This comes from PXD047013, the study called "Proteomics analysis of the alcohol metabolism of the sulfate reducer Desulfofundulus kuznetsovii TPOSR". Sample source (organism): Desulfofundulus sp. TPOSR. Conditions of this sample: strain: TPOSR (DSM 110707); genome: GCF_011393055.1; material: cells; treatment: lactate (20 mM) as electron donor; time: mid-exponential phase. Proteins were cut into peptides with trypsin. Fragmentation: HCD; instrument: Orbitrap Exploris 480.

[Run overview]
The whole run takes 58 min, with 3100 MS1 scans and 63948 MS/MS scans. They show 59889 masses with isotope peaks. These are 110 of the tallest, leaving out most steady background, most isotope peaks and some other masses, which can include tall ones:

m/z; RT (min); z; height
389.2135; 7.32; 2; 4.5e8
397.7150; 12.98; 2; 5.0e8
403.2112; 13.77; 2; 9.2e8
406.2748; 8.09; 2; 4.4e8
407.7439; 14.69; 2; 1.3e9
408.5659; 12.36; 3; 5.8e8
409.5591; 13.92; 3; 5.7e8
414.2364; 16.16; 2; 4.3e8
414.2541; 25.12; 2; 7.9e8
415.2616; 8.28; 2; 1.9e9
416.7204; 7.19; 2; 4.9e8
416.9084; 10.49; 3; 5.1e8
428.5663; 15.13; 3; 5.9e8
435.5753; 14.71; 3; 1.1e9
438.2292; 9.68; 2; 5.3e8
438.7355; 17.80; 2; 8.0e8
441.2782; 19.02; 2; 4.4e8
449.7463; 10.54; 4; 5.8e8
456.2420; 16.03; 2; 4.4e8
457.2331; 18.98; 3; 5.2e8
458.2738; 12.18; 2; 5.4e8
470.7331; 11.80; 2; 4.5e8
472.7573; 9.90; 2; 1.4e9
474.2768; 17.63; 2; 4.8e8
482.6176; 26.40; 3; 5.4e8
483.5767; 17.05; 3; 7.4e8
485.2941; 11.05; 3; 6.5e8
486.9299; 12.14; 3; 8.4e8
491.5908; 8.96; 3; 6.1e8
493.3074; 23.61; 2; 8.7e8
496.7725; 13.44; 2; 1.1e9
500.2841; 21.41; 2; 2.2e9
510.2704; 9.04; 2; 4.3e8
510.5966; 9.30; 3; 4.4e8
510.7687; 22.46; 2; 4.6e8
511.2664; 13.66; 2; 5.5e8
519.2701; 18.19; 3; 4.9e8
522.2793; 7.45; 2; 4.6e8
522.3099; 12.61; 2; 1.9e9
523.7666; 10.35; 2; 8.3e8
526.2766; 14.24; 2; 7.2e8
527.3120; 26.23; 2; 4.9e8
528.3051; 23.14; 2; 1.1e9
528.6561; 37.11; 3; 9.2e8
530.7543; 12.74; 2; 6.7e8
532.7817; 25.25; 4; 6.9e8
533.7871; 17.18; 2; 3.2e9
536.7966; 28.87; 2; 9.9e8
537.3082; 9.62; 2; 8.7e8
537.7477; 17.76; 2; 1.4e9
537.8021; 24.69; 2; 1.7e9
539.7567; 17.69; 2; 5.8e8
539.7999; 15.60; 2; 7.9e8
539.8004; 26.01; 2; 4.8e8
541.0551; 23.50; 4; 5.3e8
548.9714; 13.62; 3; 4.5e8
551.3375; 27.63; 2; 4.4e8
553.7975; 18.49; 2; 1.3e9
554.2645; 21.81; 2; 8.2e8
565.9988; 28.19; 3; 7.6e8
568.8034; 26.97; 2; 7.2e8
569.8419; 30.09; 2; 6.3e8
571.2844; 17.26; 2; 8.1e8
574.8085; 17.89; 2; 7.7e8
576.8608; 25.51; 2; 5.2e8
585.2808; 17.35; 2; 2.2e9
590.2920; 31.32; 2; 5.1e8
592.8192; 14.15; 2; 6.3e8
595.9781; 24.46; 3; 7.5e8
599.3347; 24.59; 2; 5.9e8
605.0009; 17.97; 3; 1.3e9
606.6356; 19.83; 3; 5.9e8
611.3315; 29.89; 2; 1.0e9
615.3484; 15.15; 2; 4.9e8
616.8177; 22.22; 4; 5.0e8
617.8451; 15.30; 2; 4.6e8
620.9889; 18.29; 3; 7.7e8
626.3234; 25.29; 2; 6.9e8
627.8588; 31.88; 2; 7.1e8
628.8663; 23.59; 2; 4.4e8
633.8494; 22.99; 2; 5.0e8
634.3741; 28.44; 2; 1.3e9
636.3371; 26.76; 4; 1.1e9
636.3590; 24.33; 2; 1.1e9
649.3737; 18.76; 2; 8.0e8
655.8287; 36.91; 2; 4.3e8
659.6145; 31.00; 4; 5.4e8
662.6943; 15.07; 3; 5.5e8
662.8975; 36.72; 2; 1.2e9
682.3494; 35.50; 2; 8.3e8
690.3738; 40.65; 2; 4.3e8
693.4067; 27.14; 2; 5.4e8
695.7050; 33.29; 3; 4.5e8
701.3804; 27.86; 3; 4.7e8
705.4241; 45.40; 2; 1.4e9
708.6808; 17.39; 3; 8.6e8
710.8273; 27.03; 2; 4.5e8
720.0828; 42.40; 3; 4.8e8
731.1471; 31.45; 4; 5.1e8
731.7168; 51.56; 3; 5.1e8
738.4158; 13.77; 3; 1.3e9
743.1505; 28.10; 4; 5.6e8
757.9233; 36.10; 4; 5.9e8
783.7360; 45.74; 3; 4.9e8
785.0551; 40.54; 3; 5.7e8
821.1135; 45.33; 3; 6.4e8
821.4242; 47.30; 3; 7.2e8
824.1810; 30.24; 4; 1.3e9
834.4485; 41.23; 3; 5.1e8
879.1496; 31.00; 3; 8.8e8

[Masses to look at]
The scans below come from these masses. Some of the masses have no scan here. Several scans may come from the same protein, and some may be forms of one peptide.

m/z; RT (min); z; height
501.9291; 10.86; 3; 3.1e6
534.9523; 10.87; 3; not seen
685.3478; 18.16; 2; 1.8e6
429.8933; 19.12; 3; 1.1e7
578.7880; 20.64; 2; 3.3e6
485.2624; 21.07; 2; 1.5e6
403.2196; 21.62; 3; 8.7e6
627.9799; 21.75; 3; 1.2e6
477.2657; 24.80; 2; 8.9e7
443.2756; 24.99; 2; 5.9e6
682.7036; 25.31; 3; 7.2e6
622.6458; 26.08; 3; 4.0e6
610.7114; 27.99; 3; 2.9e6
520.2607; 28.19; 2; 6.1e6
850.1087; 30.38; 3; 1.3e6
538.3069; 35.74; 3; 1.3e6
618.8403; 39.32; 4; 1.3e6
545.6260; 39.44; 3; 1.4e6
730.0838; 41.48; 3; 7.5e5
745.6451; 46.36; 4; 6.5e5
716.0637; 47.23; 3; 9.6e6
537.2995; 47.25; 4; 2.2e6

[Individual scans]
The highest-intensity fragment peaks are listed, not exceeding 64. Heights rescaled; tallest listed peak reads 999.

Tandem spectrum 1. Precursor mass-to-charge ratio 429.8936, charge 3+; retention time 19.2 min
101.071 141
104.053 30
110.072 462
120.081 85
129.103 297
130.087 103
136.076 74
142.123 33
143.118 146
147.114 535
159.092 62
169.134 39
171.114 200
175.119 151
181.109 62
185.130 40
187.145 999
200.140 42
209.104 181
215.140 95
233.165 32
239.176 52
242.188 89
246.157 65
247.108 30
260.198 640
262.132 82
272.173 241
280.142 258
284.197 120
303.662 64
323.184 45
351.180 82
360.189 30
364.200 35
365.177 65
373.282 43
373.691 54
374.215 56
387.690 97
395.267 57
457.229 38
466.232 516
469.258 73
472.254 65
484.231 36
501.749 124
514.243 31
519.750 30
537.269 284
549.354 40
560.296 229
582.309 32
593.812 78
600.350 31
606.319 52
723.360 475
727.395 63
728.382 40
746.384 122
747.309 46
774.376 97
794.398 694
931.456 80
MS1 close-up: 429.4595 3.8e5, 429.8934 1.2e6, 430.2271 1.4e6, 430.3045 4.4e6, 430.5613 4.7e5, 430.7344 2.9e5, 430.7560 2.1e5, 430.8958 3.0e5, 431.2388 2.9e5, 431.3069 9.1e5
Assignments:
| m/z | ion |
|---|---|
| 101.071 | immonium Q |
| 110.072 | immonium H |
| 136.076 | immonium Y |
| 159.092 | immonium W |
| 175.119 | y1 |
| 181.109 | internal-AH-CO |
| 185.130 | internal-LA |
| 187.145 | a2 |
| 209.104 | internal-AH |
| 215.140 | b2 |
| 246.157 | y2 |
| 280.142 | internal-AAH |
| 351.180 | internal-AAHA |
| 374.215 | y3 |
| 466.232 | y7++ |
| 501.749 | y8++ |
| 537.269 | y9++ |
| 560.296 | y4 |
| 593.812 | y10++ |
| 723.360 | y5 |
| 728.382 | b7 |
| 794.398 | y6 |
| 931.456 | y7 |
Sequences that fit:
- TLAAHAYWQAR (firm, 99%)

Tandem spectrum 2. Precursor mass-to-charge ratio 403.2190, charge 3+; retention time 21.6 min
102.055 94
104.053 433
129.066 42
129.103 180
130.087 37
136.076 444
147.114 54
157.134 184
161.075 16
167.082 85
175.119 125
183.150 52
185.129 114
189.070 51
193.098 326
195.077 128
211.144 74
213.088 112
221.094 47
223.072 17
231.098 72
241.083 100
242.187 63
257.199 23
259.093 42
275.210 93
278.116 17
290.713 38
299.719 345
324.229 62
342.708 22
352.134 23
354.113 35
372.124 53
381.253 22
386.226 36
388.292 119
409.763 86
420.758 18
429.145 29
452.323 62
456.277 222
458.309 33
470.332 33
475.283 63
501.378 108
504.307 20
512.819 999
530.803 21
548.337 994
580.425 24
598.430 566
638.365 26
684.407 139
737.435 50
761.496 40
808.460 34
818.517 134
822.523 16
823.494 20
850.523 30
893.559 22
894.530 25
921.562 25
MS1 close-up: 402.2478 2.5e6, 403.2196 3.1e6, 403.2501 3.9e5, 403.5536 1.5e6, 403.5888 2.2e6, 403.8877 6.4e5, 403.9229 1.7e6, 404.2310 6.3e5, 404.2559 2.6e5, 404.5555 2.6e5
Assignments:
| m/z | ion |
|---|---|
| 102.055 | a1 |
| 104.053 | immonium M |
| 129.103 | y1-H2O |
| 130.087 | y1-NH3 |
| 136.076 | immonium Y |
| 147.114 | y1 |
| 231.098 | a2 |
| 241.083 | b2-H2O |
| 257.199 | y2-H2O |
| 259.093 | b2 |
| 275.210 | y2 |
| 299.719 | y5++ |
| 324.229 | internal-PLL |
| 352.134 | internal-MGY |
| 372.124 | b3-H2O |
| 381.253 | y6++ |
| 388.292 | y3 |
| 409.763 | y7++ |
| 429.145 | b4-H2O |
| 452.323 | internal-PLLK |
| 475.283 | y8++ |
| 501.378 | y4 |
| 530.803 | y9-H2O++ |
| 598.430 | y5 |
| 761.496 | y6 |
| 818.517 | y7 |
Sequences that fit:
- EEMGYPLLKK (firm, 99%)
Probably co-isolated: LALARPEVAIR (3+, m/z 403.59): y1 175.119, b2 185.129, y4 458.309, y6 684.407, b8 850.523, b9 921.562

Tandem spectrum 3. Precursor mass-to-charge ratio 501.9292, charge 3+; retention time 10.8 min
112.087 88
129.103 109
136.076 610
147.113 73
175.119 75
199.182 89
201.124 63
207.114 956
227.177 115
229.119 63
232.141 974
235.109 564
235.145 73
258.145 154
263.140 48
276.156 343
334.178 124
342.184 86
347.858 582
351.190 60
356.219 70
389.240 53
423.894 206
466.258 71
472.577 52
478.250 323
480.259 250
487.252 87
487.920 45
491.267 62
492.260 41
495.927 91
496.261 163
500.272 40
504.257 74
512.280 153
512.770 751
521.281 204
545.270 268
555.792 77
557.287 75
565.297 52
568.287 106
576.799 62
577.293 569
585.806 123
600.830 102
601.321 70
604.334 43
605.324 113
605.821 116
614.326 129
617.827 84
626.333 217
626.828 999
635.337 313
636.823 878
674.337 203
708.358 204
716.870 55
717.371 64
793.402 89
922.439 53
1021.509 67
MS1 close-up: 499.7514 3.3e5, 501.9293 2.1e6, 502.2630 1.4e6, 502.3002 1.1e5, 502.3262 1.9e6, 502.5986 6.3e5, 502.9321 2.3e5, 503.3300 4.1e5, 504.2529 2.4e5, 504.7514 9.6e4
Assignments:
| m/z | ion |
|---|---|
| 112.087 | immonium R-NH3 |
| 136.076 | immonium Y |
| 175.119 | y1 |
| 201.124 | internal-VE-CO |
| 207.114 | a2 |
| 229.119 | internal-VE |
| 232.141 | y2 |
| 235.109 | b2 |
| 235.145 | internal-YV-CO |
| 263.140 | internal-YV |
| 334.178 | b3 |
| 342.184 | y6-H2O++ |
| 351.190 | y6++ |
| 423.894 | y11+++ |
| 478.250 | y12+++ |
| 480.259 | b8++ |
| 495.927 | prec-H2O+++ |
| 496.261 | prec-H2O+++ M+1 |
| 512.280 | y9-H2O++ |
| 512.770 | y9-NH3++ |
| 521.281 | y9++ |
| 545.270 | y5 |
| 576.799 | y10-H2O++ |
| 577.293 | y10-NH3++ |
| 585.806 | y10++ |
| 626.333 | y11-H2O++ |
| 626.828 | y11-NH3++ |
| 635.337 | y11++ |
| 636.823 | b11++ |
| 708.358 | y12-NH3++ |
| 716.870 | y12++ |
| 717.371 | y12++ M+1 |
Sequences that fit:
- AYVEPSRRPTDGR (firm, 99%)

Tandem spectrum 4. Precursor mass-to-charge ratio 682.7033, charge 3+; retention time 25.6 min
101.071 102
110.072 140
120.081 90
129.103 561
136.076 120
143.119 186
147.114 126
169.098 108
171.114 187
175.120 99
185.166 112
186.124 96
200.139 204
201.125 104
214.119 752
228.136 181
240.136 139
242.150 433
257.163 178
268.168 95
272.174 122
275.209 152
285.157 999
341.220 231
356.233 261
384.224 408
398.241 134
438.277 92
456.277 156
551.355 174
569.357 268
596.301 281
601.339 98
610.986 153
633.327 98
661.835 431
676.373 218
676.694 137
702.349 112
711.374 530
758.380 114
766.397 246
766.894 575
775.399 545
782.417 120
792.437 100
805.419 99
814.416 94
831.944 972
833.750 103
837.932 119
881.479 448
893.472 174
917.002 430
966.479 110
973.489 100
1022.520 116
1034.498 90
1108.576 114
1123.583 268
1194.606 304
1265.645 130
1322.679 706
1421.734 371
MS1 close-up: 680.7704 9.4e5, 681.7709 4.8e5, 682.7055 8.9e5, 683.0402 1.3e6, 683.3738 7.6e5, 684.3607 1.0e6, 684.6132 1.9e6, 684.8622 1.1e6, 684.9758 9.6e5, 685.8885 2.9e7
Assignments: nothing assigned
Sequences that fit: unknown

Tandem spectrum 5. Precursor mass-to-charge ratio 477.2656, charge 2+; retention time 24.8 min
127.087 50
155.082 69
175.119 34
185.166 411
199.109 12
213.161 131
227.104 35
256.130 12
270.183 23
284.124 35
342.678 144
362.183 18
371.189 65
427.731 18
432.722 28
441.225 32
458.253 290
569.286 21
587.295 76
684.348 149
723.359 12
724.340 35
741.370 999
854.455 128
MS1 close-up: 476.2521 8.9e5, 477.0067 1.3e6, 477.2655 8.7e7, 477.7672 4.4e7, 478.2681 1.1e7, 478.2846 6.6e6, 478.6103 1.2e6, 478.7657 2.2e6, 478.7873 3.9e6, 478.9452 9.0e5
Assignments:
| m/z | ion |
|---|---|
| 127.087 | internal-GP-CO |
| 155.082 | internal-GP |
| 175.119 | y1 |
| 185.166 | a2 |
| 199.109 | internal-PE-CO |
| 213.161 | b2 |
| 227.104 | internal-PE |
| 270.183 | b3 |
| 284.124 | internal-GPE |
| 342.678 | y5++ |
| 362.183 | y6-H2O++ |
| 371.189 | y6++ |
| 427.731 | y7++ |
| 441.225 | y3-NH3 |
| 458.253 | y3 |
| 569.286 | y4-H2O |
| 587.295 | y4 |
| 684.348 | y5 |
| 723.359 | y6-H2O |
| 724.340 | y6-NH3 |
| 741.370 | y6 |
| 854.455 | y7 |
Sequences that fit:
- VLGPEPWR (firm, 99%)

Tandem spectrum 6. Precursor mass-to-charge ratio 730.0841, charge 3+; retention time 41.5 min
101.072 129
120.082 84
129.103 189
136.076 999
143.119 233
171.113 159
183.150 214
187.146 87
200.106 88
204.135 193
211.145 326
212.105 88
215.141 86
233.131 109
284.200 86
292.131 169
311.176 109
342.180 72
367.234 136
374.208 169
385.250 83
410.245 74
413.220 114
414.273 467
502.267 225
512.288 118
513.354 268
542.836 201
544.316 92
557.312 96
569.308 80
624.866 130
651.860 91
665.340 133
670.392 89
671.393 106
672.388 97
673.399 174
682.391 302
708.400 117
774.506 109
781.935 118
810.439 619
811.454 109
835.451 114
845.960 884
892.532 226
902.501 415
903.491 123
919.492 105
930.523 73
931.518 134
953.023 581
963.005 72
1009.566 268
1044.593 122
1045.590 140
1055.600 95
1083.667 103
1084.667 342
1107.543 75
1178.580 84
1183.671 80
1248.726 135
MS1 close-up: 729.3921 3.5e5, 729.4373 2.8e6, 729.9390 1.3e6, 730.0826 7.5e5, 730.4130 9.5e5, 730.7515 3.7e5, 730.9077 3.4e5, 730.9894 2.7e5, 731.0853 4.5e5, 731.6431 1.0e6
Assignments:
| m/z | ion |
|---|---|
| 101.072 | immonium Q |
| 120.082 | immonium F |
| 143.119 | a2 |
| 171.113 | b2 |
| 284.200 | b3 |
| 367.234 | b4-H2O |
| 385.250 | b4 |
| 513.354 | y4 |
| 557.312 | y9-NH3++ |
| 651.860 | y11++ |
| 672.388 | b13-H2O++ |
| 708.400 | y12++ |
| 781.935 | y13++ |
| 810.439 | y14++ |
| 845.960 | y15++ |
| 902.501 | b17++ |
| 953.023 | y17++ |
| 1009.566 | y18++ |
Sequences that fit:
- GILTLAGFLGDRFAQN(deam)KPLR (fair, 75%)
- GILTLAGFLGDRFAQ(deam)NKPLR (speculative, 20%)
Positional isomers that this scan does not fully resolve.

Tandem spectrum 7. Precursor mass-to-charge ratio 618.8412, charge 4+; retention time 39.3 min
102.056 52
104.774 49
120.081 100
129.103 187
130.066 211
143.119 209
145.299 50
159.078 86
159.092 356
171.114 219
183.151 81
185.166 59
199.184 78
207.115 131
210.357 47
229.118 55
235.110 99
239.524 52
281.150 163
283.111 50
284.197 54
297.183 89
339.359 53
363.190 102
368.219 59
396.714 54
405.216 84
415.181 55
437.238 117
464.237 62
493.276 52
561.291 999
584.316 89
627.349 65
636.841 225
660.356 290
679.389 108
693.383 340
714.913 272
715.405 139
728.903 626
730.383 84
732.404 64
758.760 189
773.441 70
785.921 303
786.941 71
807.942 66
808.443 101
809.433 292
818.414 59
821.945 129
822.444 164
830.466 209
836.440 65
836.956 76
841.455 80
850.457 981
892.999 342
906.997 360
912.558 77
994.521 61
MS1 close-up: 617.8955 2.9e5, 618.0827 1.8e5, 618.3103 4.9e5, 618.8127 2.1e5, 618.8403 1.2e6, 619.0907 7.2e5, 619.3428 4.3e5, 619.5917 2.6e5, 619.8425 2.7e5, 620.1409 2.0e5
Assignments:
| m/z | ion |
|---|---|
| 102.056 | a1 |
| 120.081 | immonium F |
| 129.103 | y1-H2O |
| 143.119 | internal-GI-CO |
| 159.092 | immonium W |
| 171.114 | internal-GI |
| 281.150 | y5++ |
| 284.197 | internal-VIA |
| 363.190 | y3 |
| 415.181 | internal-PTSE |
| 464.237 | y4 |
| 561.291 | y5 |
| 636.841 | b11++ |
| 660.356 | y6 |
| 693.383 | b12++ |
| 728.903 | b13++ |
| 773.441 | y7 |
| 821.945 | b14++ |
| 822.444 | b14++ M+1 |
| 830.466 | y8 |
| 841.455 | b15-H2O++ |
| 850.457 | b15++ |
| 906.997 | b16++ |
Sequences that fit:
- ELRDFIERGGVIAWGIVPTSEK (good, 90%)

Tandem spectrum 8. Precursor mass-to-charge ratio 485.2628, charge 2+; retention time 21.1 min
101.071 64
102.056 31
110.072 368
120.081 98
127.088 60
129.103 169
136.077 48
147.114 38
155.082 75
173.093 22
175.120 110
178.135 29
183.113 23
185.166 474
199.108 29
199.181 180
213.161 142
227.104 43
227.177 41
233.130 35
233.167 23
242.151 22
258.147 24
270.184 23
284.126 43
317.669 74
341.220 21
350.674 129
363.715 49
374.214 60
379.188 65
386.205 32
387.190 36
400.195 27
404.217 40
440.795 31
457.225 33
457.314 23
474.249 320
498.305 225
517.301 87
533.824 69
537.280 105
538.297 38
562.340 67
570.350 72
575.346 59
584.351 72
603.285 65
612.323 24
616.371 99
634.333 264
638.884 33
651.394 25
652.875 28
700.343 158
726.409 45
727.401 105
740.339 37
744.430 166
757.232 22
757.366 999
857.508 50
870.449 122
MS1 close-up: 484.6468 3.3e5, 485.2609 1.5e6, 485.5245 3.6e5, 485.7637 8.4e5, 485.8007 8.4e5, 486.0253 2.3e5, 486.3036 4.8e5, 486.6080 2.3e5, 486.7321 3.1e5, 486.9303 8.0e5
Against scan 5, this peptide measures about 15.99 Da heavier. Recurring here: scan 5's b2, b3 and y1. Shifted by that mass, divided by the ion's charge: that scan's y3 to 474.249, y4 to 603.285, y5 to 700.343, y5++ to 350.674, y6 to 757.366.
Assignments:
| m/z | ion |
|---|---|
| 102.056 | immonium E |
| 127.088 | internal-GP-CO |
| 155.082 | internal-GP |
| 175.120 | y1 |
| 185.166 | a2 |
| 199.108 | internal-PE-CO |
| 213.161 | b2 |
| 227.104 | internal-PE |
| 270.184 | b3 |
| 284.126 | internal-GPE |
| 350.674 | y5++ |
| 379.188 | y6++ |
| 457.225 | y3-NH3 |
| 474.249 | y3 |
| 603.285 | y4 |
| 700.343 | y5 |
| 740.339 | y6-NH3 |
| 757.366 | y6 |
| 870.449 | y7 |
Sequences that fit:
- VLGPEPW(ox)R (fair, 65%)
- VLGPEP(ox)WR (speculative, 5%)
Positional isomers that this scan does not fully resolve.

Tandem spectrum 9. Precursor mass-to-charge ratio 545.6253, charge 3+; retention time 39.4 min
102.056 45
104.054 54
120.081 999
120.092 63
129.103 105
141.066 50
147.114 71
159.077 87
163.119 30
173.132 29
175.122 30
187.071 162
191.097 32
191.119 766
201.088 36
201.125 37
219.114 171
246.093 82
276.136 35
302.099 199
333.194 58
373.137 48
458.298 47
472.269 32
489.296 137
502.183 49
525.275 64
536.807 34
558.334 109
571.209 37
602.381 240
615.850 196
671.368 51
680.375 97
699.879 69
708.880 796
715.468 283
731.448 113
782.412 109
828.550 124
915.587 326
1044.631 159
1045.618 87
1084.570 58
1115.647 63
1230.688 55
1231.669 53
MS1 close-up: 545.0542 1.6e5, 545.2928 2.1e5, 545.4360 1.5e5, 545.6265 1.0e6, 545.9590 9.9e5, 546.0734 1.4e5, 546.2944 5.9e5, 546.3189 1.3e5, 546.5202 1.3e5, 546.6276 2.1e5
Assignments:
| m/z | ion |
|---|---|
| 102.056 | immonium E |
| 120.081 | immonium F |
| 129.103 | y1-H2O |
| 147.114 | y1 |
| 159.077 | internal-GE-CO |
| 187.071 | internal-GE |
| 191.119 | a2 |
| 201.088 | internal-AE |
| 201.125 | internal-SL |
| 219.114 | b2 |
| 276.136 | b3 |
| 302.099 | internal-GED |
| 333.194 | y2 |
| 373.137 | internal-GEDA |
| 458.298 | y7++ |
| 472.269 | y3-NH3 |
| 489.296 | y3 |
| 558.334 | y9++ |
| 602.381 | y4 |
| 615.850 | y10++ |
| 671.368 | y11-H2O++ |
| 680.375 | y11++ |
| 699.879 | y12-H2O++ |
| 708.880 | y12++ |
| 715.468 | y5 |
| 782.412 | y13++ |
| 828.550 | y6 |
| 915.587 | y7 |
| 1044.631 | y8 |
| 1115.647 | y9 |
| 1230.688 | y10 |
Sequences that fit:
- AFGEDAESLLLRWK (firm, 99%)

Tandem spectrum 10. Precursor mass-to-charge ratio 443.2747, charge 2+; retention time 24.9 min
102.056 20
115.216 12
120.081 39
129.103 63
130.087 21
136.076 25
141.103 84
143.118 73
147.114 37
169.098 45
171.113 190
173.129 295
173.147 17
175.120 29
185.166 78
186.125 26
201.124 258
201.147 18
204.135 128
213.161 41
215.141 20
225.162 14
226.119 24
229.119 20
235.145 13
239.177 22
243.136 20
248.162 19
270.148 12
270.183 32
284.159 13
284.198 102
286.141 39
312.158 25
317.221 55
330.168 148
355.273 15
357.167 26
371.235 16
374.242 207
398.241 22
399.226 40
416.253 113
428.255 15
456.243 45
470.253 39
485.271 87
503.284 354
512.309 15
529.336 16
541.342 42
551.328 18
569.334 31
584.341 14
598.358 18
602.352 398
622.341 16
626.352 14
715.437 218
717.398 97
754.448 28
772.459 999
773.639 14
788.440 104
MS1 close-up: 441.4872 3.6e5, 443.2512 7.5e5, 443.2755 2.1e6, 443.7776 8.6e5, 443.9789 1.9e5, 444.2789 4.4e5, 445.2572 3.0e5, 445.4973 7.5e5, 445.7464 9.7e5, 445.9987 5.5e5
Assignments:
| m/z | ion |
|---|---|
| 129.103 | y1-H2O |
| 130.087 | y1-NH3 |
| 143.118 | immonium K(ac) |
| 147.114 | y1 |
| 284.198 | b2 |
| 374.242 | y3 |
| 399.226 | b3 |
| 456.243 | internal-DINI |
| 512.309 | b4 |
| 584.341 | y5-H2O |
| 598.358 | a5 |
| 602.352 | y5 |
| 626.352 | b5 |
| 754.448 | y6-H2O |
| 772.459 | y6 |
Sequences that fit:
- LK(ac)DINIK (good, 90%)

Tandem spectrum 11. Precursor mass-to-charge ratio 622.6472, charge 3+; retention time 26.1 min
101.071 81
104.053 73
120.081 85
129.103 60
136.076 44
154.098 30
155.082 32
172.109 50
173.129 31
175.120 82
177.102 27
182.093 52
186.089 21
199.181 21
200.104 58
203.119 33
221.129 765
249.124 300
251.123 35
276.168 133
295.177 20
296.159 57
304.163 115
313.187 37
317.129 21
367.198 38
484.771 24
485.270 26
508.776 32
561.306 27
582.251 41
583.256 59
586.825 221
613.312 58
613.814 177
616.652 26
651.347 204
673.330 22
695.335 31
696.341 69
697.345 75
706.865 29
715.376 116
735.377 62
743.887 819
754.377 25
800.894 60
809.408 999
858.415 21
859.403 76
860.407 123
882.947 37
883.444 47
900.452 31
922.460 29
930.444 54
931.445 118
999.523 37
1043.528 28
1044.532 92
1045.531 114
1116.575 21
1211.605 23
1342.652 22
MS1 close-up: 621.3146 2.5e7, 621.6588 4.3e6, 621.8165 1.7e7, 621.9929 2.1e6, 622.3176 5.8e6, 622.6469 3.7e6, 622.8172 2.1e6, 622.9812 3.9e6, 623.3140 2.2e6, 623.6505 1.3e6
Assignments:
| m/z | ion |
|---|---|
| 101.071 | immonium Q |
| 104.053 | immonium M |
| 120.081 | immonium F |
| 175.120 | y1 |
| 186.089 | internal-GQ |
| 221.129 | a2 |
| 249.124 | b2 |
| 276.168 | y2 |
| 313.187 | internal-VVN |
| 317.129 | internal-MGQ |
| 508.776 | y8++ |
| 586.825 | y10++ |
| 651.347 | y11++ |
| 673.330 | y5-NH3 |
| 706.865 | y12-NH3++ |
| 715.376 | y12++ |
| 735.377 | y13-NH3++ |
| 743.887 | y13++ |
| 800.894 | y14-NH3++ |
| 809.408 | y14++ |
| 882.947 | y15++ |
| 883.444 | y15++ M+1 |
| 900.452 | y7-NH3 |
| 931.445 | b9-H2O |
| 999.523 | y8-NH3 |
Sequences that fit:
- TFMGQEGVVNIERETR (firm, 99%)

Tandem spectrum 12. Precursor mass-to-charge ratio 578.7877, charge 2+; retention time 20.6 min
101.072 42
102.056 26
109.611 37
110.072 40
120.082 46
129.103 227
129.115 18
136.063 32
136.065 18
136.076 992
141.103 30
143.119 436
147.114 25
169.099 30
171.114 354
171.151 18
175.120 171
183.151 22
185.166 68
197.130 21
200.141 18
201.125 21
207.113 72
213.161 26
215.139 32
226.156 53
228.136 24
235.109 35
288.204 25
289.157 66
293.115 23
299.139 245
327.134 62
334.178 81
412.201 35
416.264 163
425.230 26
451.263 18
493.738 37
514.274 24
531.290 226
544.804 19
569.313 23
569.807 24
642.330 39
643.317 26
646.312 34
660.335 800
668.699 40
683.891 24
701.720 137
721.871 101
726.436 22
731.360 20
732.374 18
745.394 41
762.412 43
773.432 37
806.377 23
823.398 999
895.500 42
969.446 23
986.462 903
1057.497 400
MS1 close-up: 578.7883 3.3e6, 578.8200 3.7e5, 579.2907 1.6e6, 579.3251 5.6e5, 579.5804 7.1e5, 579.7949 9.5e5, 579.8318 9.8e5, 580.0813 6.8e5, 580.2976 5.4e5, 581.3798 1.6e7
Assignments:
| m/z | ion |
|---|---|
| 101.072 | immonium Q |
| 102.056 | immonium E |
| 129.115 | immonium R |
| 136.076 | immonium Y |
| 143.119 | a2 |
| 171.114 | b2 |
| 175.120 | y1 |
| 207.113 | internal-AY-CO |
| 235.109 | internal-AY |
| 288.204 | y2 |
| 293.115 | internal-YE |
| 299.139 | internal-YY-CO |
| 327.134 | internal-YY |
| 334.178 | b3 |
| 412.201 | y6++ |
| 416.264 | y3 |
| 493.738 | y7++ |
| 531.290 | y4 |
| 642.330 | y5-H2O |
| 660.335 | y5 |
| 806.377 | y6-NH3 |
| 823.398 | y6 |
| 986.462 | y7 |
| 1057.497 | y8 |
Sequences that fit:
- VAYYEDQLR (firm, 99%)

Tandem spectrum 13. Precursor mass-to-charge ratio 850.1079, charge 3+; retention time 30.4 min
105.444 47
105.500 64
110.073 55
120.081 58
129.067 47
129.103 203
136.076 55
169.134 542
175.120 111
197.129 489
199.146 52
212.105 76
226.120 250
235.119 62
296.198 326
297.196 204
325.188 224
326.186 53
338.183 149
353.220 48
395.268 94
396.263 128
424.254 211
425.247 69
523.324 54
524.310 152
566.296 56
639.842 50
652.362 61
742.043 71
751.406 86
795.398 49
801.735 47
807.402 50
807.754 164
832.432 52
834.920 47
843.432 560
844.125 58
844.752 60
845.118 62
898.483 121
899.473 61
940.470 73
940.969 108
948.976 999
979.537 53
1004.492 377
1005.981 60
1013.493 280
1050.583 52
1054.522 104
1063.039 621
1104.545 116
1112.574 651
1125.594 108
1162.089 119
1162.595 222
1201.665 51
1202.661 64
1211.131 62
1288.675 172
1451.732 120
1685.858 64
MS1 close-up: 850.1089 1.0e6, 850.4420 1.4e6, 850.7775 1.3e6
Assignments:
| m/z | ion |
|---|---|
| 110.073 | immonium H |
| 120.081 | immonium F |
| 129.067 | b2 |
| 136.076 | immonium Y |
| 169.134 | internal-PV-CO |
| 175.120 | y1 |
| 197.129 | internal-PV |
| 199.146 | internal-VV |
| 212.105 | internal-PN |
| 226.120 | b3 |
| 235.119 | internal-PH |
| 296.198 | internal-PVV |
| 325.188 | b4 |
| 338.183 | y2 |
| 395.268 | internal-PVVV |
| 396.263 | a5 |
| 424.254 | b5 |
| 523.324 | b6 |
| 524.310 | internal-PVVVE |
| 566.296 | y4 |
| 652.362 | b7 |
| 751.406 | y6 |
| 834.920 | y13-NH3++ |
| 843.432 | y13++ |
| 898.483 | y7 |
| 940.470 | y15-NH3++ |
| 940.969 | y15-NH3++ M+1 |
| 948.976 | y15++ |
| 1004.492 | y16-H2O++ |
| 1013.493 | y16++ |
| 1054.522 | y17-NH3++ |
| 1063.039 | y17++ |
| 1112.574 | y18++ |
| 1125.594 | y9 |
| 1162.089 | y19++ |
| 1162.595 | y19++ M+1 |
| 1288.675 | y10 |
| 1451.732 | y11 |
| 1685.858 | y13 |
Sequences that fit:
- GAPVVVEPNPHYYNLFGKVEYR (firm, 99%)

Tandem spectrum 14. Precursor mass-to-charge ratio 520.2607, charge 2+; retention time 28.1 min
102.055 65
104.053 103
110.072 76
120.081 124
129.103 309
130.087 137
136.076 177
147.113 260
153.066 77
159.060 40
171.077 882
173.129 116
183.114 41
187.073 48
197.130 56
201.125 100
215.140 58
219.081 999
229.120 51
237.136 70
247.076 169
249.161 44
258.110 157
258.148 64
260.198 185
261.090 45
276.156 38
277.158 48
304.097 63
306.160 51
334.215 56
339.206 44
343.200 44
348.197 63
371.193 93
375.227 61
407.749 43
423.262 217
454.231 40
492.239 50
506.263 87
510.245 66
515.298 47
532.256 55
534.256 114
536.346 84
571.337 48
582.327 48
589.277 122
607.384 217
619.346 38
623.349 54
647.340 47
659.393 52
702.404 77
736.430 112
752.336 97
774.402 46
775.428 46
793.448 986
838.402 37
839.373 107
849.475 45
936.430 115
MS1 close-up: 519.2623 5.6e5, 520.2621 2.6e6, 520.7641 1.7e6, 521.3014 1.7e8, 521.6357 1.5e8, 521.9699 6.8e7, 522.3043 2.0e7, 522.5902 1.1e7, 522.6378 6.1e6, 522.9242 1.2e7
Assignments:
| m/z | ion |
|---|---|
| 102.055 | immonium E |
| 104.053 | immonium M |
| 129.103 | y1-H2O |
| 130.087 | y1-NH3 |
| 136.076 | immonium Y |
| 147.113 | y1 |
| 187.073 | internal-GE |
| 219.081 | a2 |
| 247.076 | b2 |
| 249.161 | internal-LY-CO |
| 258.110 | internal-GEA |
| 260.198 | y2 |
| 277.158 | internal-LY |
| 304.097 | b3 |
| 371.193 | internal-GEAL |
| 423.262 | y3 |
| 454.231 | y8-NH3++ |
| 536.346 | y4 |
| 607.384 | y5 |
| 736.430 | y6 |
| 793.448 | y7 |
Sequences that fit:
- DMGEALYLK (firm, 99%)
Probably co-isolated: HVSWIPSYGPEMR (3+, m/z 520.26): b2 237.136, y2 306.160, b4 510.245, y4 532.256, y5 589.277, y7 839.373, y8 936.430

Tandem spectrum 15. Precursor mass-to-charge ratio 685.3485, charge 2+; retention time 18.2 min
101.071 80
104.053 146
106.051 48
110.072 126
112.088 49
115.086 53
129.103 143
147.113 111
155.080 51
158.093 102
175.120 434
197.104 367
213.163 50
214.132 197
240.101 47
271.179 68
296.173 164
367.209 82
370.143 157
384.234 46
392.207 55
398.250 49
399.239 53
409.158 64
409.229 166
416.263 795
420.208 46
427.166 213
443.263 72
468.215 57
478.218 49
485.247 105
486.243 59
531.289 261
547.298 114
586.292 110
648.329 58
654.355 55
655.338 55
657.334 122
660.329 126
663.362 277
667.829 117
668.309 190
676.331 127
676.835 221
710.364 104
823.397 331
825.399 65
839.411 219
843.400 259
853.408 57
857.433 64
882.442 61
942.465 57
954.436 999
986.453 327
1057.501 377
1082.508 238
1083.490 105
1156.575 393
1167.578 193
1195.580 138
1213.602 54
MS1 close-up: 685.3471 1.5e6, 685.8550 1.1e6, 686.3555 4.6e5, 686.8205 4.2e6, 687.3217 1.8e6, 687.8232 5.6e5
Compared with scan 12, the neutral mass is about 213.12 Da heavier. Shared peaks include scan 12's y1, y3, y4, y5, y6, y7 and y8. Shifted by that mass: scan 12's b2 to 384.234 (b4 here), b3 to 547.298 (b5 here).
Assignments:
| m/z | ion |
|---|---|
| 101.071 | immonium Q |
| 112.088 | immonium R-NH3 |
| 158.093 | y1-NH3 |
| 175.120 | y1 |
| 197.104 | b2-NH3 |
| 214.132 | b2 |
| 271.179 | y2-NH3 |
| 296.173 | b3-NH3 |
| 367.209 | b4-NH3 |
| 384.234 | b4 |
| 398.250 | y3-H2O |
| 399.239 | y3-NH3 |
| 416.263 | y3 |
| 420.208 | b7++ |
| 531.289 | y4 |
| 547.298 | b5 |
| 648.329 | y10-NH3++ |
| 660.329 | y5 |
| 676.835 | prec-NH3++ |
| 710.364 | b6 |
| 823.397 | y6 |
| 839.411 | b7 |
| 954.436 | b8 |
| 986.453 | y7 |
| 1057.501 | y8 |
| 1082.508 | b9 |
| 1156.575 | y9 |
| 1167.578 | a10 |
| 1195.580 | b10 |
Sequences that fit:
- GRVAYYEDQLR (firm, 99%)

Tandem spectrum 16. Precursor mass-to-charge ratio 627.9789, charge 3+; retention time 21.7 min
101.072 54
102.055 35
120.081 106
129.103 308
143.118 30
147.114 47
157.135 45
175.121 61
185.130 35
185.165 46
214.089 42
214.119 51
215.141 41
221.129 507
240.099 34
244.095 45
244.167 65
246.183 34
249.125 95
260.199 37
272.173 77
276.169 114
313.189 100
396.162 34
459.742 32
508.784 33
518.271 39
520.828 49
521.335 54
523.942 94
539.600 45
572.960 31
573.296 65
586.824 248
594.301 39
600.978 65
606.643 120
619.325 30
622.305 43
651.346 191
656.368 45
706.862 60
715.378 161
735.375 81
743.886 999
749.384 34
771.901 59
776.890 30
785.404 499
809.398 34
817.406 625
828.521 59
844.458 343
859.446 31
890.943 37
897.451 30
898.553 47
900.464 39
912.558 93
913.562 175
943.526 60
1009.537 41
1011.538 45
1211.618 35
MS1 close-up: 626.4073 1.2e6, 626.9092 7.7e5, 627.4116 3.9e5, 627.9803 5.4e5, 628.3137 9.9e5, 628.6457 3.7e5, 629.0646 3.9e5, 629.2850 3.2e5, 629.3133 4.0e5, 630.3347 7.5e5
Against scan 11, the neutral mass is about 16.00 Da heavier. Shared peaks include that scan's b2, y1, y2, y8++, y10++, y11++, y12++ and y13++. Shifted by that mass, divided by the ion's charge: that scan's y14++ to 817.406, y15++ to 890.943.
Assignments:
| m/z | ion |
|---|---|
| 101.072 | immonium Q |
| 102.055 | immonium E |
| 120.081 | immonium F |
| 175.121 | y1 |
| 214.119 | internal-VN |
| 221.129 | a2 |
| 249.125 | b2 |
| 276.169 | y2 |
| 313.189 | internal-VVN |
| 396.162 | b3 |
| 508.784 | y8++ |
| 586.824 | y10++ |
| 594.301 | y15+++ |
| 622.305 | prec-NH3+++ |
| 651.346 | y11++ |
| 706.862 | y12-NH3++ |
| 715.378 | y12++ |
| 735.375 | y13-NH3++ |
| 743.886 | y13++ |
| 785.404 | y14-CH4SO++ |
| 817.406 | y14++ |
| 890.943 | y15++ |
| 900.464 | y7-NH3 |
Sequences that fit:
- TFM(ox)GQEGVVNIERETR (firm, 99%)

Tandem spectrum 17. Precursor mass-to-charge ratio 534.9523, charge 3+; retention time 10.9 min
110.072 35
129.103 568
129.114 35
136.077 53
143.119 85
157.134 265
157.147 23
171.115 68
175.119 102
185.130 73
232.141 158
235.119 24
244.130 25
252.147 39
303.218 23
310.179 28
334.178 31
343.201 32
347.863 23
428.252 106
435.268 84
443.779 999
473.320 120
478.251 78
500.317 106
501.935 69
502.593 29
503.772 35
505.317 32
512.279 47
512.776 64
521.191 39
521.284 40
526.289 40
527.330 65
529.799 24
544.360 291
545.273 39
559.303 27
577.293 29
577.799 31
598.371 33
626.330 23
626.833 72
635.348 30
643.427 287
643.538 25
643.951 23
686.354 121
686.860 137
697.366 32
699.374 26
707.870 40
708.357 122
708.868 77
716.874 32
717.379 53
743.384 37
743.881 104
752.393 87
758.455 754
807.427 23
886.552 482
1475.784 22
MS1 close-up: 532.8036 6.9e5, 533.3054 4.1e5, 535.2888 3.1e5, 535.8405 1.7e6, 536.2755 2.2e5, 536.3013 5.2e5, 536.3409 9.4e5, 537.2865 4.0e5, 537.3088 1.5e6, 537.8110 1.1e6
Relative to scan 3, this peptide measures about 99.07 Da heavier. The peaks in common include that scan's y1, y2, y5, y9++, y11++, y12++ and y12+++. Moved by the same mass, divided by the ion's charge: that scan's b2 to 334.178 (b3 here), b8++ to 529.799 (b9++ here), b11++ to 686.354 (b12++ here).
Assignments:
| m/z | ion |
|---|---|
| 129.114 | immonium R |
| 136.077 | immonium Y |
| 143.119 | a2 |
| 171.115 | b2 |
| 175.119 | y1 |
| 232.141 | y2 |
| 334.178 | b3 |
| 478.251 | y12+++ |
| 501.935 | y13+++ |
| 512.279 | y9-H2O++ |
| 512.776 | y9-NH3++ |
| 521.284 | y9++ |
| 529.799 | b9++ |
| 545.273 | y5 |
| 577.293 | y10-NH3++ |
| 577.799 | y10-NH3++ M+1 |
| 626.330 | y11-H2O++ |
| 626.833 | y11-NH3++ |
| 635.348 | y11++ |
| 686.354 | b12++ |
| 686.860 | b12++ M+1 |
| 707.870 | y12-H2O++ |
| 708.357 | y12-NH3++ |
| 716.874 | y12++ |
| 717.379 | y12++ M+1 |
| 743.384 | y13-H2O++ |
| 743.881 | y13-NH3++ |
| 752.393 | y13++ |
Sequences that fit:
- VAYVEPSRRPTDGR (firm, 99%)
Probably co-isolated: AIKDVAGIKR (2+, m/z 535.84): b2 185.130, y2 303.218, b4 428.252, y4 473.320, y5 544.360, y6 643.427, y7 758.455, y8 886.552

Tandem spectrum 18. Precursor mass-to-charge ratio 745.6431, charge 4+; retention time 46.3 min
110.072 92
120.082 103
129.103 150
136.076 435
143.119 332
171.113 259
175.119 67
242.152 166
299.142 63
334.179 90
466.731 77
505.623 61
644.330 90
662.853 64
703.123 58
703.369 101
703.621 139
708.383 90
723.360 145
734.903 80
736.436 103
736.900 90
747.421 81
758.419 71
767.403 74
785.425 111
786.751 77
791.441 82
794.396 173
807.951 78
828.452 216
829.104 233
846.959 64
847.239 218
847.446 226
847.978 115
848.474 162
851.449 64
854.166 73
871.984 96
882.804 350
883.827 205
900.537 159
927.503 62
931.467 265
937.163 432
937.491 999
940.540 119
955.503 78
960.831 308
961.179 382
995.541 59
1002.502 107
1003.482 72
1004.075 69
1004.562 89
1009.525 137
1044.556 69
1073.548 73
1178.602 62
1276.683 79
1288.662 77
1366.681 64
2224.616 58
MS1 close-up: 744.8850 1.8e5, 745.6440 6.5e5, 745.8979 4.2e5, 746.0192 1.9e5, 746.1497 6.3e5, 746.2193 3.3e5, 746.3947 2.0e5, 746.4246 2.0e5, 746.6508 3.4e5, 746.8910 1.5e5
Compared with scan 1, this peptide measures about 1691.88 Da heavier. Shared peaks include scan 1's y1, y5, y6 and y7.
Assignments:
| m/z | ion |
|---|---|
| 110.072 | immonium H |
| 136.076 | immonium Y |
| 143.119 | a2 |
| 171.113 | b2 |
| 175.119 | y1 |
| 334.179 | b3 |
| 505.623 | y13+++ |
| 644.330 | y11++ |
| 703.123 | y23++++ |
| 703.369 | y23++++ M+1 |
| 703.621 | y23++++ M+2 |
| 708.383 | y12++ |
| 723.360 | y5 |
| 785.425 | y20+++ |
| 794.396 | y6 |
| 828.452 | y21+++ |
| 846.959 | b14++ |
| 882.804 | y22+++ |
| 931.467 | y7 |
| 937.163 | y23+++ |
| 937.491 | y23+++ M+1 |
| 960.831 | y24+++ |
| 1002.502 | y8 |
| 1073.548 | y9 |
| 1366.681 | b11 |
Sequences that fit:
- VAYYEDQLRDLVVKTLAAHAYWQAR (firm, 99%)

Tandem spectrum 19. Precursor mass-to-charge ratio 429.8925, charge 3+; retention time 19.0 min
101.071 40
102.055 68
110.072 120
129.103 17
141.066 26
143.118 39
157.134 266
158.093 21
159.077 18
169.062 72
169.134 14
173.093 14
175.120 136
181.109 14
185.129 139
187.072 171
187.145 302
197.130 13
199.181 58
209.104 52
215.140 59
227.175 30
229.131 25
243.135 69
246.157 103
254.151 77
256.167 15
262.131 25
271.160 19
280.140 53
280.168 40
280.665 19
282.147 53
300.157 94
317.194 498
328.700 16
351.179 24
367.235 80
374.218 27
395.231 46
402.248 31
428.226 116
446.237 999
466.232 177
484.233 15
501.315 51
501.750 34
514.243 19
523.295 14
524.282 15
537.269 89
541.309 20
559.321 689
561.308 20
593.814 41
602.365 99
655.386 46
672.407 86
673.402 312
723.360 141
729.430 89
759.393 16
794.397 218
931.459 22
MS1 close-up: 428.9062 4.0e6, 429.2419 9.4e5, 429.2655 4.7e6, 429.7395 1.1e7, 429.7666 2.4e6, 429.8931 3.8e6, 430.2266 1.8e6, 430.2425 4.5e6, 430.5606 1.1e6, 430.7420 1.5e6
The same precursor as scan 1 and at about the same time. Shared peaks include that scan's y3, y5, y6, y7, y7++, y8++, y9++ and y10++.
Assignments:
| m/z | ion |
|---|---|
| 101.071 | immonium Q |
| 110.072 | immonium H |
| 158.093 | y1-NH3 |
| 175.120 | y1 |
| 187.145 | a2 |
| 197.130 | b2-H2O |
| 215.140 | b2 |
| 229.131 | y2-NH3 |
| 246.157 | y2 |
| 256.167 | internal-LAA |
| 280.140 | internal-AAH |
| 351.179 | internal-AAHA |
| 374.218 | y3 |
| 466.232 | y7++ |
| 501.750 | y8++ |
| 537.269 | y9++ |
| 593.814 | y10++ |
| 723.360 | y5 |
| 794.397 | y6 |
| 931.459 | y7 |
Sequences that fit:
- TLAAHAYWQAR (firm, 99%)
Probably co-isolated: EGLLEAAR (2+, m/z 429.74): b2 187.072, b3 300.157, y3 317.194, y4 446.237, y5 559.321, y6 672.407, y7 729.430

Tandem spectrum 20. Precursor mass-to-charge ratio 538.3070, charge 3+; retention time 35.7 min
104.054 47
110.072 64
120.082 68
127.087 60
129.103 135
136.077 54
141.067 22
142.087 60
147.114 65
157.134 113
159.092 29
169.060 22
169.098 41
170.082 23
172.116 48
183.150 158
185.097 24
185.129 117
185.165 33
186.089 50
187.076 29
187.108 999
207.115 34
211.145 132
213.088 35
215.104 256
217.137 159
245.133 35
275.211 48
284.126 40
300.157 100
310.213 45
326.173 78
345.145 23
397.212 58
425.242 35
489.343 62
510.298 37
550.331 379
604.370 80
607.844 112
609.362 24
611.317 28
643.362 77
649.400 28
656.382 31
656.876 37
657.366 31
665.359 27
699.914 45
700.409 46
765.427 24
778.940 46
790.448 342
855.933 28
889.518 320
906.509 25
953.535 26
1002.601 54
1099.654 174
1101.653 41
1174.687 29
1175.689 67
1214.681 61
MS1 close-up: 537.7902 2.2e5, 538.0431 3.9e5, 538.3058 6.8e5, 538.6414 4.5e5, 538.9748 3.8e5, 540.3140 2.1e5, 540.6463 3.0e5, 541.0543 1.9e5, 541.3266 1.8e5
Assignments:
| m/z | ion |
|---|---|
| 129.103 | y1-H2O |
| 147.114 | y1 |
| 157.134 | internal-LA-CO |
| 159.092 | immonium W |
| 183.150 | internal-PI-CO |
| 185.129 | internal-LA |
| 187.108 | a2 |
| 211.145 | internal-PI |
| 213.088 | internal-DP |
| 215.104 | b2 |
| 275.211 | y2 |
| 284.126 | internal-ADP |
| 300.157 | internal-LAD |
| 310.213 | internal-PIV |
| 326.173 | internal-DPI |
| 397.212 | internal-LADP |
| 425.242 | internal-DPIV |
| 489.343 | y4 |
| 550.331 | y9++ |
| 604.370 | y5 |
| 607.844 | y10++ |
| 611.317 | internal-PIVWD |
| 643.362 | y11++ |
| 790.448 | y6 |
| 889.518 | y7 |
| 1002.601 | y8 |
| 1099.654 | y9 |
| 1214.681 | y10 |
Sequences that fit:
- DVLADPIVWDTLKK (firm, 99%)

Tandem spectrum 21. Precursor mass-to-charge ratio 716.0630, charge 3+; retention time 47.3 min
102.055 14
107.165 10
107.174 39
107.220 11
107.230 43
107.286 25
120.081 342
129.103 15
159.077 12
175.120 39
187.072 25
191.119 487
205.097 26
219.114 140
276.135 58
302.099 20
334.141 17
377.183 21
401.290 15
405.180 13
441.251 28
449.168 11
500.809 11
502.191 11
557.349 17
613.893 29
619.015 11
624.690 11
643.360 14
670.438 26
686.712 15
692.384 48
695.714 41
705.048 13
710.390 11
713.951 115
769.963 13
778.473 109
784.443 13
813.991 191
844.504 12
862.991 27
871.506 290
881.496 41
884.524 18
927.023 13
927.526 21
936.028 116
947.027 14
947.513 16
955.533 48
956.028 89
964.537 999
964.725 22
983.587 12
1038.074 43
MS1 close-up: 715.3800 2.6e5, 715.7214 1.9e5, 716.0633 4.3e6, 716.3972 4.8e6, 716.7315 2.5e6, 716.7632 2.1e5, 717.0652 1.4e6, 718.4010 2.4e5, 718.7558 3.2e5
Compared with scan 9, the neutral mass is about 511.31 Da heavier. Shared peaks include scan 9's b2 and b3. Moved by the same mass, divided by the ion's charge: that scan's y2 to 844.504 (y6 here), y7++ to 713.951 (y11++ here), y9++ to 813.991 (y13++ here), y10++ to 871.506 (y14++ here), y11++ to 936.028 (y15++ here).
Assignments:
| m/z | ion |
|---|---|
| 102.055 | immonium E |
| 120.081 | immonium F |
| 159.077 | internal-GE-CO |
| 175.120 | y1 |
| 187.072 | internal-GE |
| 191.119 | a2 |
| 205.097 | internal-FG |
| 219.114 | b2 |
| 276.135 | b3 |
| 302.099 | internal-GED |
| 334.141 | internal-FGE |
| 377.183 | a4 |
| 401.290 | y3 |
| 405.180 | b4 |
| 449.168 | internal-FGED |
| 500.809 | y7++ |
| 502.191 | b5-H2O |
| 557.349 | y8++ |
| 613.893 | y9++ |
| 643.360 | y16+++ |
| 670.438 | y10++ |
| 692.384 | y17+++ |
| 710.390 | prec-NH3+++ |
| 713.951 | y11++ |
| 769.963 | y12-NH3++ |
| 778.473 | y12++ |
| 813.991 | y13++ |
| 844.504 | y6 |
| 862.991 | y14-NH3++ |
| 871.506 | y14++ |
| 927.023 | y15-H2O++ |
| 927.526 | y15-H2O++ M+1 |
| 936.028 | y15++ |
| 955.533 | y16-H2O++ |
| 956.028 | y16-NH3++ |
| 964.537 | y16++ |
| 983.587 | y7-NH3 |
| 1038.074 | y17++ |
Sequences that fit:
- AFGEDAESLLLRWKELIR (firm, 99%)

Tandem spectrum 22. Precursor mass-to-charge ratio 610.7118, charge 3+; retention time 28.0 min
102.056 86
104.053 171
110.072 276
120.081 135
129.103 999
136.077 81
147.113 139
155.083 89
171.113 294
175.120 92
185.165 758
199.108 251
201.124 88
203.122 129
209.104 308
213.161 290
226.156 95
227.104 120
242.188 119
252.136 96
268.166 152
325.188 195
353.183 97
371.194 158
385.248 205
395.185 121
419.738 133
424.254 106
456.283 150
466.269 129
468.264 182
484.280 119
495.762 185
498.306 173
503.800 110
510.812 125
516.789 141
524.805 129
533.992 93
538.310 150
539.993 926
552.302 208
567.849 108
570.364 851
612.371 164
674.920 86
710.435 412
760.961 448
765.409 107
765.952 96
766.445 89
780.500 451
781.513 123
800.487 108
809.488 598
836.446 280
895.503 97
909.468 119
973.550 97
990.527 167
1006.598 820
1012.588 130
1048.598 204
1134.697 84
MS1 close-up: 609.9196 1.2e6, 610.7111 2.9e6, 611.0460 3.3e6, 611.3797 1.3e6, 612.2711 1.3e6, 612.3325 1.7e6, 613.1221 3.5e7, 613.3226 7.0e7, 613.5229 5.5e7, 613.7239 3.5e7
Assignments:
| m/z | ion |
|---|---|
| 102.056 | immonium E |
| 129.103 | y1-H2O |
| 147.113 | y1 |
| 185.165 | a2 |
| 213.161 | b2 |
| 325.188 | internal-PLN |
| 371.194 | internal-PTAT |
| 424.254 | internal-PLNV |
| 456.283 | y4-NH3 |
| 484.280 | internal-PTATL |
| 503.800 | y9++ |
| 539.993 | y15+++ |
| 567.849 | y10++ |
| 570.364 | y5 |
| 612.371 | internal-PTATLK |
| 674.920 | y12++ |
| 710.435 | y13++ |
| 760.961 | y14++ |
| 780.500 | y7 |
| 800.487 | y15-H2O++ |
| 809.488 | y15++ |
| 1006.598 | y9 |
| 1134.697 | y10 |
Sequences that fit:
- LVPTATLKPEPIPLNVK (firm, 99%)

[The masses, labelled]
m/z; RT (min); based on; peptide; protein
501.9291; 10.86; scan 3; AYVEPSRRPTDGR; glyQ
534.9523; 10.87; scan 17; VAYVEPSRRPTDGR; glyQ
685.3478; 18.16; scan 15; GRVAYYEDQLR; Methionine synthase II (Cobalamin-independent) (A0A1M6CC59)
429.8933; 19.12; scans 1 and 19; TLAAHAYWQAR; Methionine synthase II (Cobalamin-independent) (A0A1M6CC59)
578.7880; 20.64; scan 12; VAYYEDQLR; Methionine synthase II (Cobalamin-independent) (A0A1M6CC59)
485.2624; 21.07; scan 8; VLGPEPW(ox)R (uncertain); glyQ, if the peptide is right
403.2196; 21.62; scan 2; EEMGYPLLKK; glyQ
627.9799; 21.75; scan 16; TFM(ox)GQEGVVNIERETR; endopeptidase La (A0A1M6L4L8)
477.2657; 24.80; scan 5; VLGPEPWR; glyQ
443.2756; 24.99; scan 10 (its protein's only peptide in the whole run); LK(ac)DINIK; GerMN domain-containing protein (A0A6N7INE9) (rests on one peptide)
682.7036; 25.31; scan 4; not assigned; -
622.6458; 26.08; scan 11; TFMGQEGVVNIERETR; endopeptidase La (A0A1M6L4L8)
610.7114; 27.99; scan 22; LVPTATLKPEPIPLNVK; endopeptidase La (A0A1M6L4L8)
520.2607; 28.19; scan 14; DMGEALYLK; Methionine synthase II (Cobalamin-independent) (A0A1M6CC59)
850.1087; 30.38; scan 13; GAPVVVEPNPHYYNLFGKVEYR; endopeptidase La (A0A1M6L4L8)
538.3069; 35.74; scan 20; DVLADPIVWDTLKK; endopeptidase La (A0A1M6L4L8)
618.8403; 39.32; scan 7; ELRDFIERGGVIAWGIVPTSEK; Methionine synthase II (Cobalamin-independent) (A0A1M6CC59)
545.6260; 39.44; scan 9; AFGEDAESLLLRWK; Methionine synthase II (Cobalamin-independent) (A0A1M6CC59)
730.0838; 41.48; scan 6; GILTLAGFLGDRFAQN(deam)KPLR (site uncertain); endopeptidase La (A0A1M6L4L8)
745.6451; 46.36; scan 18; VAYYEDQLRDLVVKTLAAHAYWQAR; Methionine synthase II (Cobalamin-independent) (A0A1M6CC59)
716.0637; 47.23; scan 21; AFGEDAESLLLRWKELIR; Methionine synthase II (Cobalamin-independent) (A0A1M6CC59)
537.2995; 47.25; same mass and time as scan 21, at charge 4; AFGEDAESLLLRWKELIR; Methionine synthase II (Cobalamin-independent) (A0A1M6CC59)

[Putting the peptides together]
- Scans 1, 7, 9, 12, 14, 15, 18, 19 and 21: 8 peptides of Methionine synthase II (Cobalamin-independent) (SAMN02745219_00626, A0A1M6CC59, Desulfofundulus thermosubterraneus). These scans cover residues 124-132, 150-176 and 266-305 of its 356 residues.
- Scans 2, 3, 5 and 17: 4 peptides of Glycine--tRNA ligase alpha subunit (glyQ, A0A1M6A5V3, Desulfofundulus thermosubterraneus). These scans cover residues 42-63 and 280-289 of its 289 residues. Scan 8 may belong here too.
- Scans 6, 11, 13, 16, 20 and 22: 5 peptides of endopeptidase La (SAMN02745219_03050, A0A1M6L4L8, Desulfofundulus thermosubterraneus). These scans cover residues 327-348, 380-393, 411-427, 602-617 and 626-645 of its 814 residues.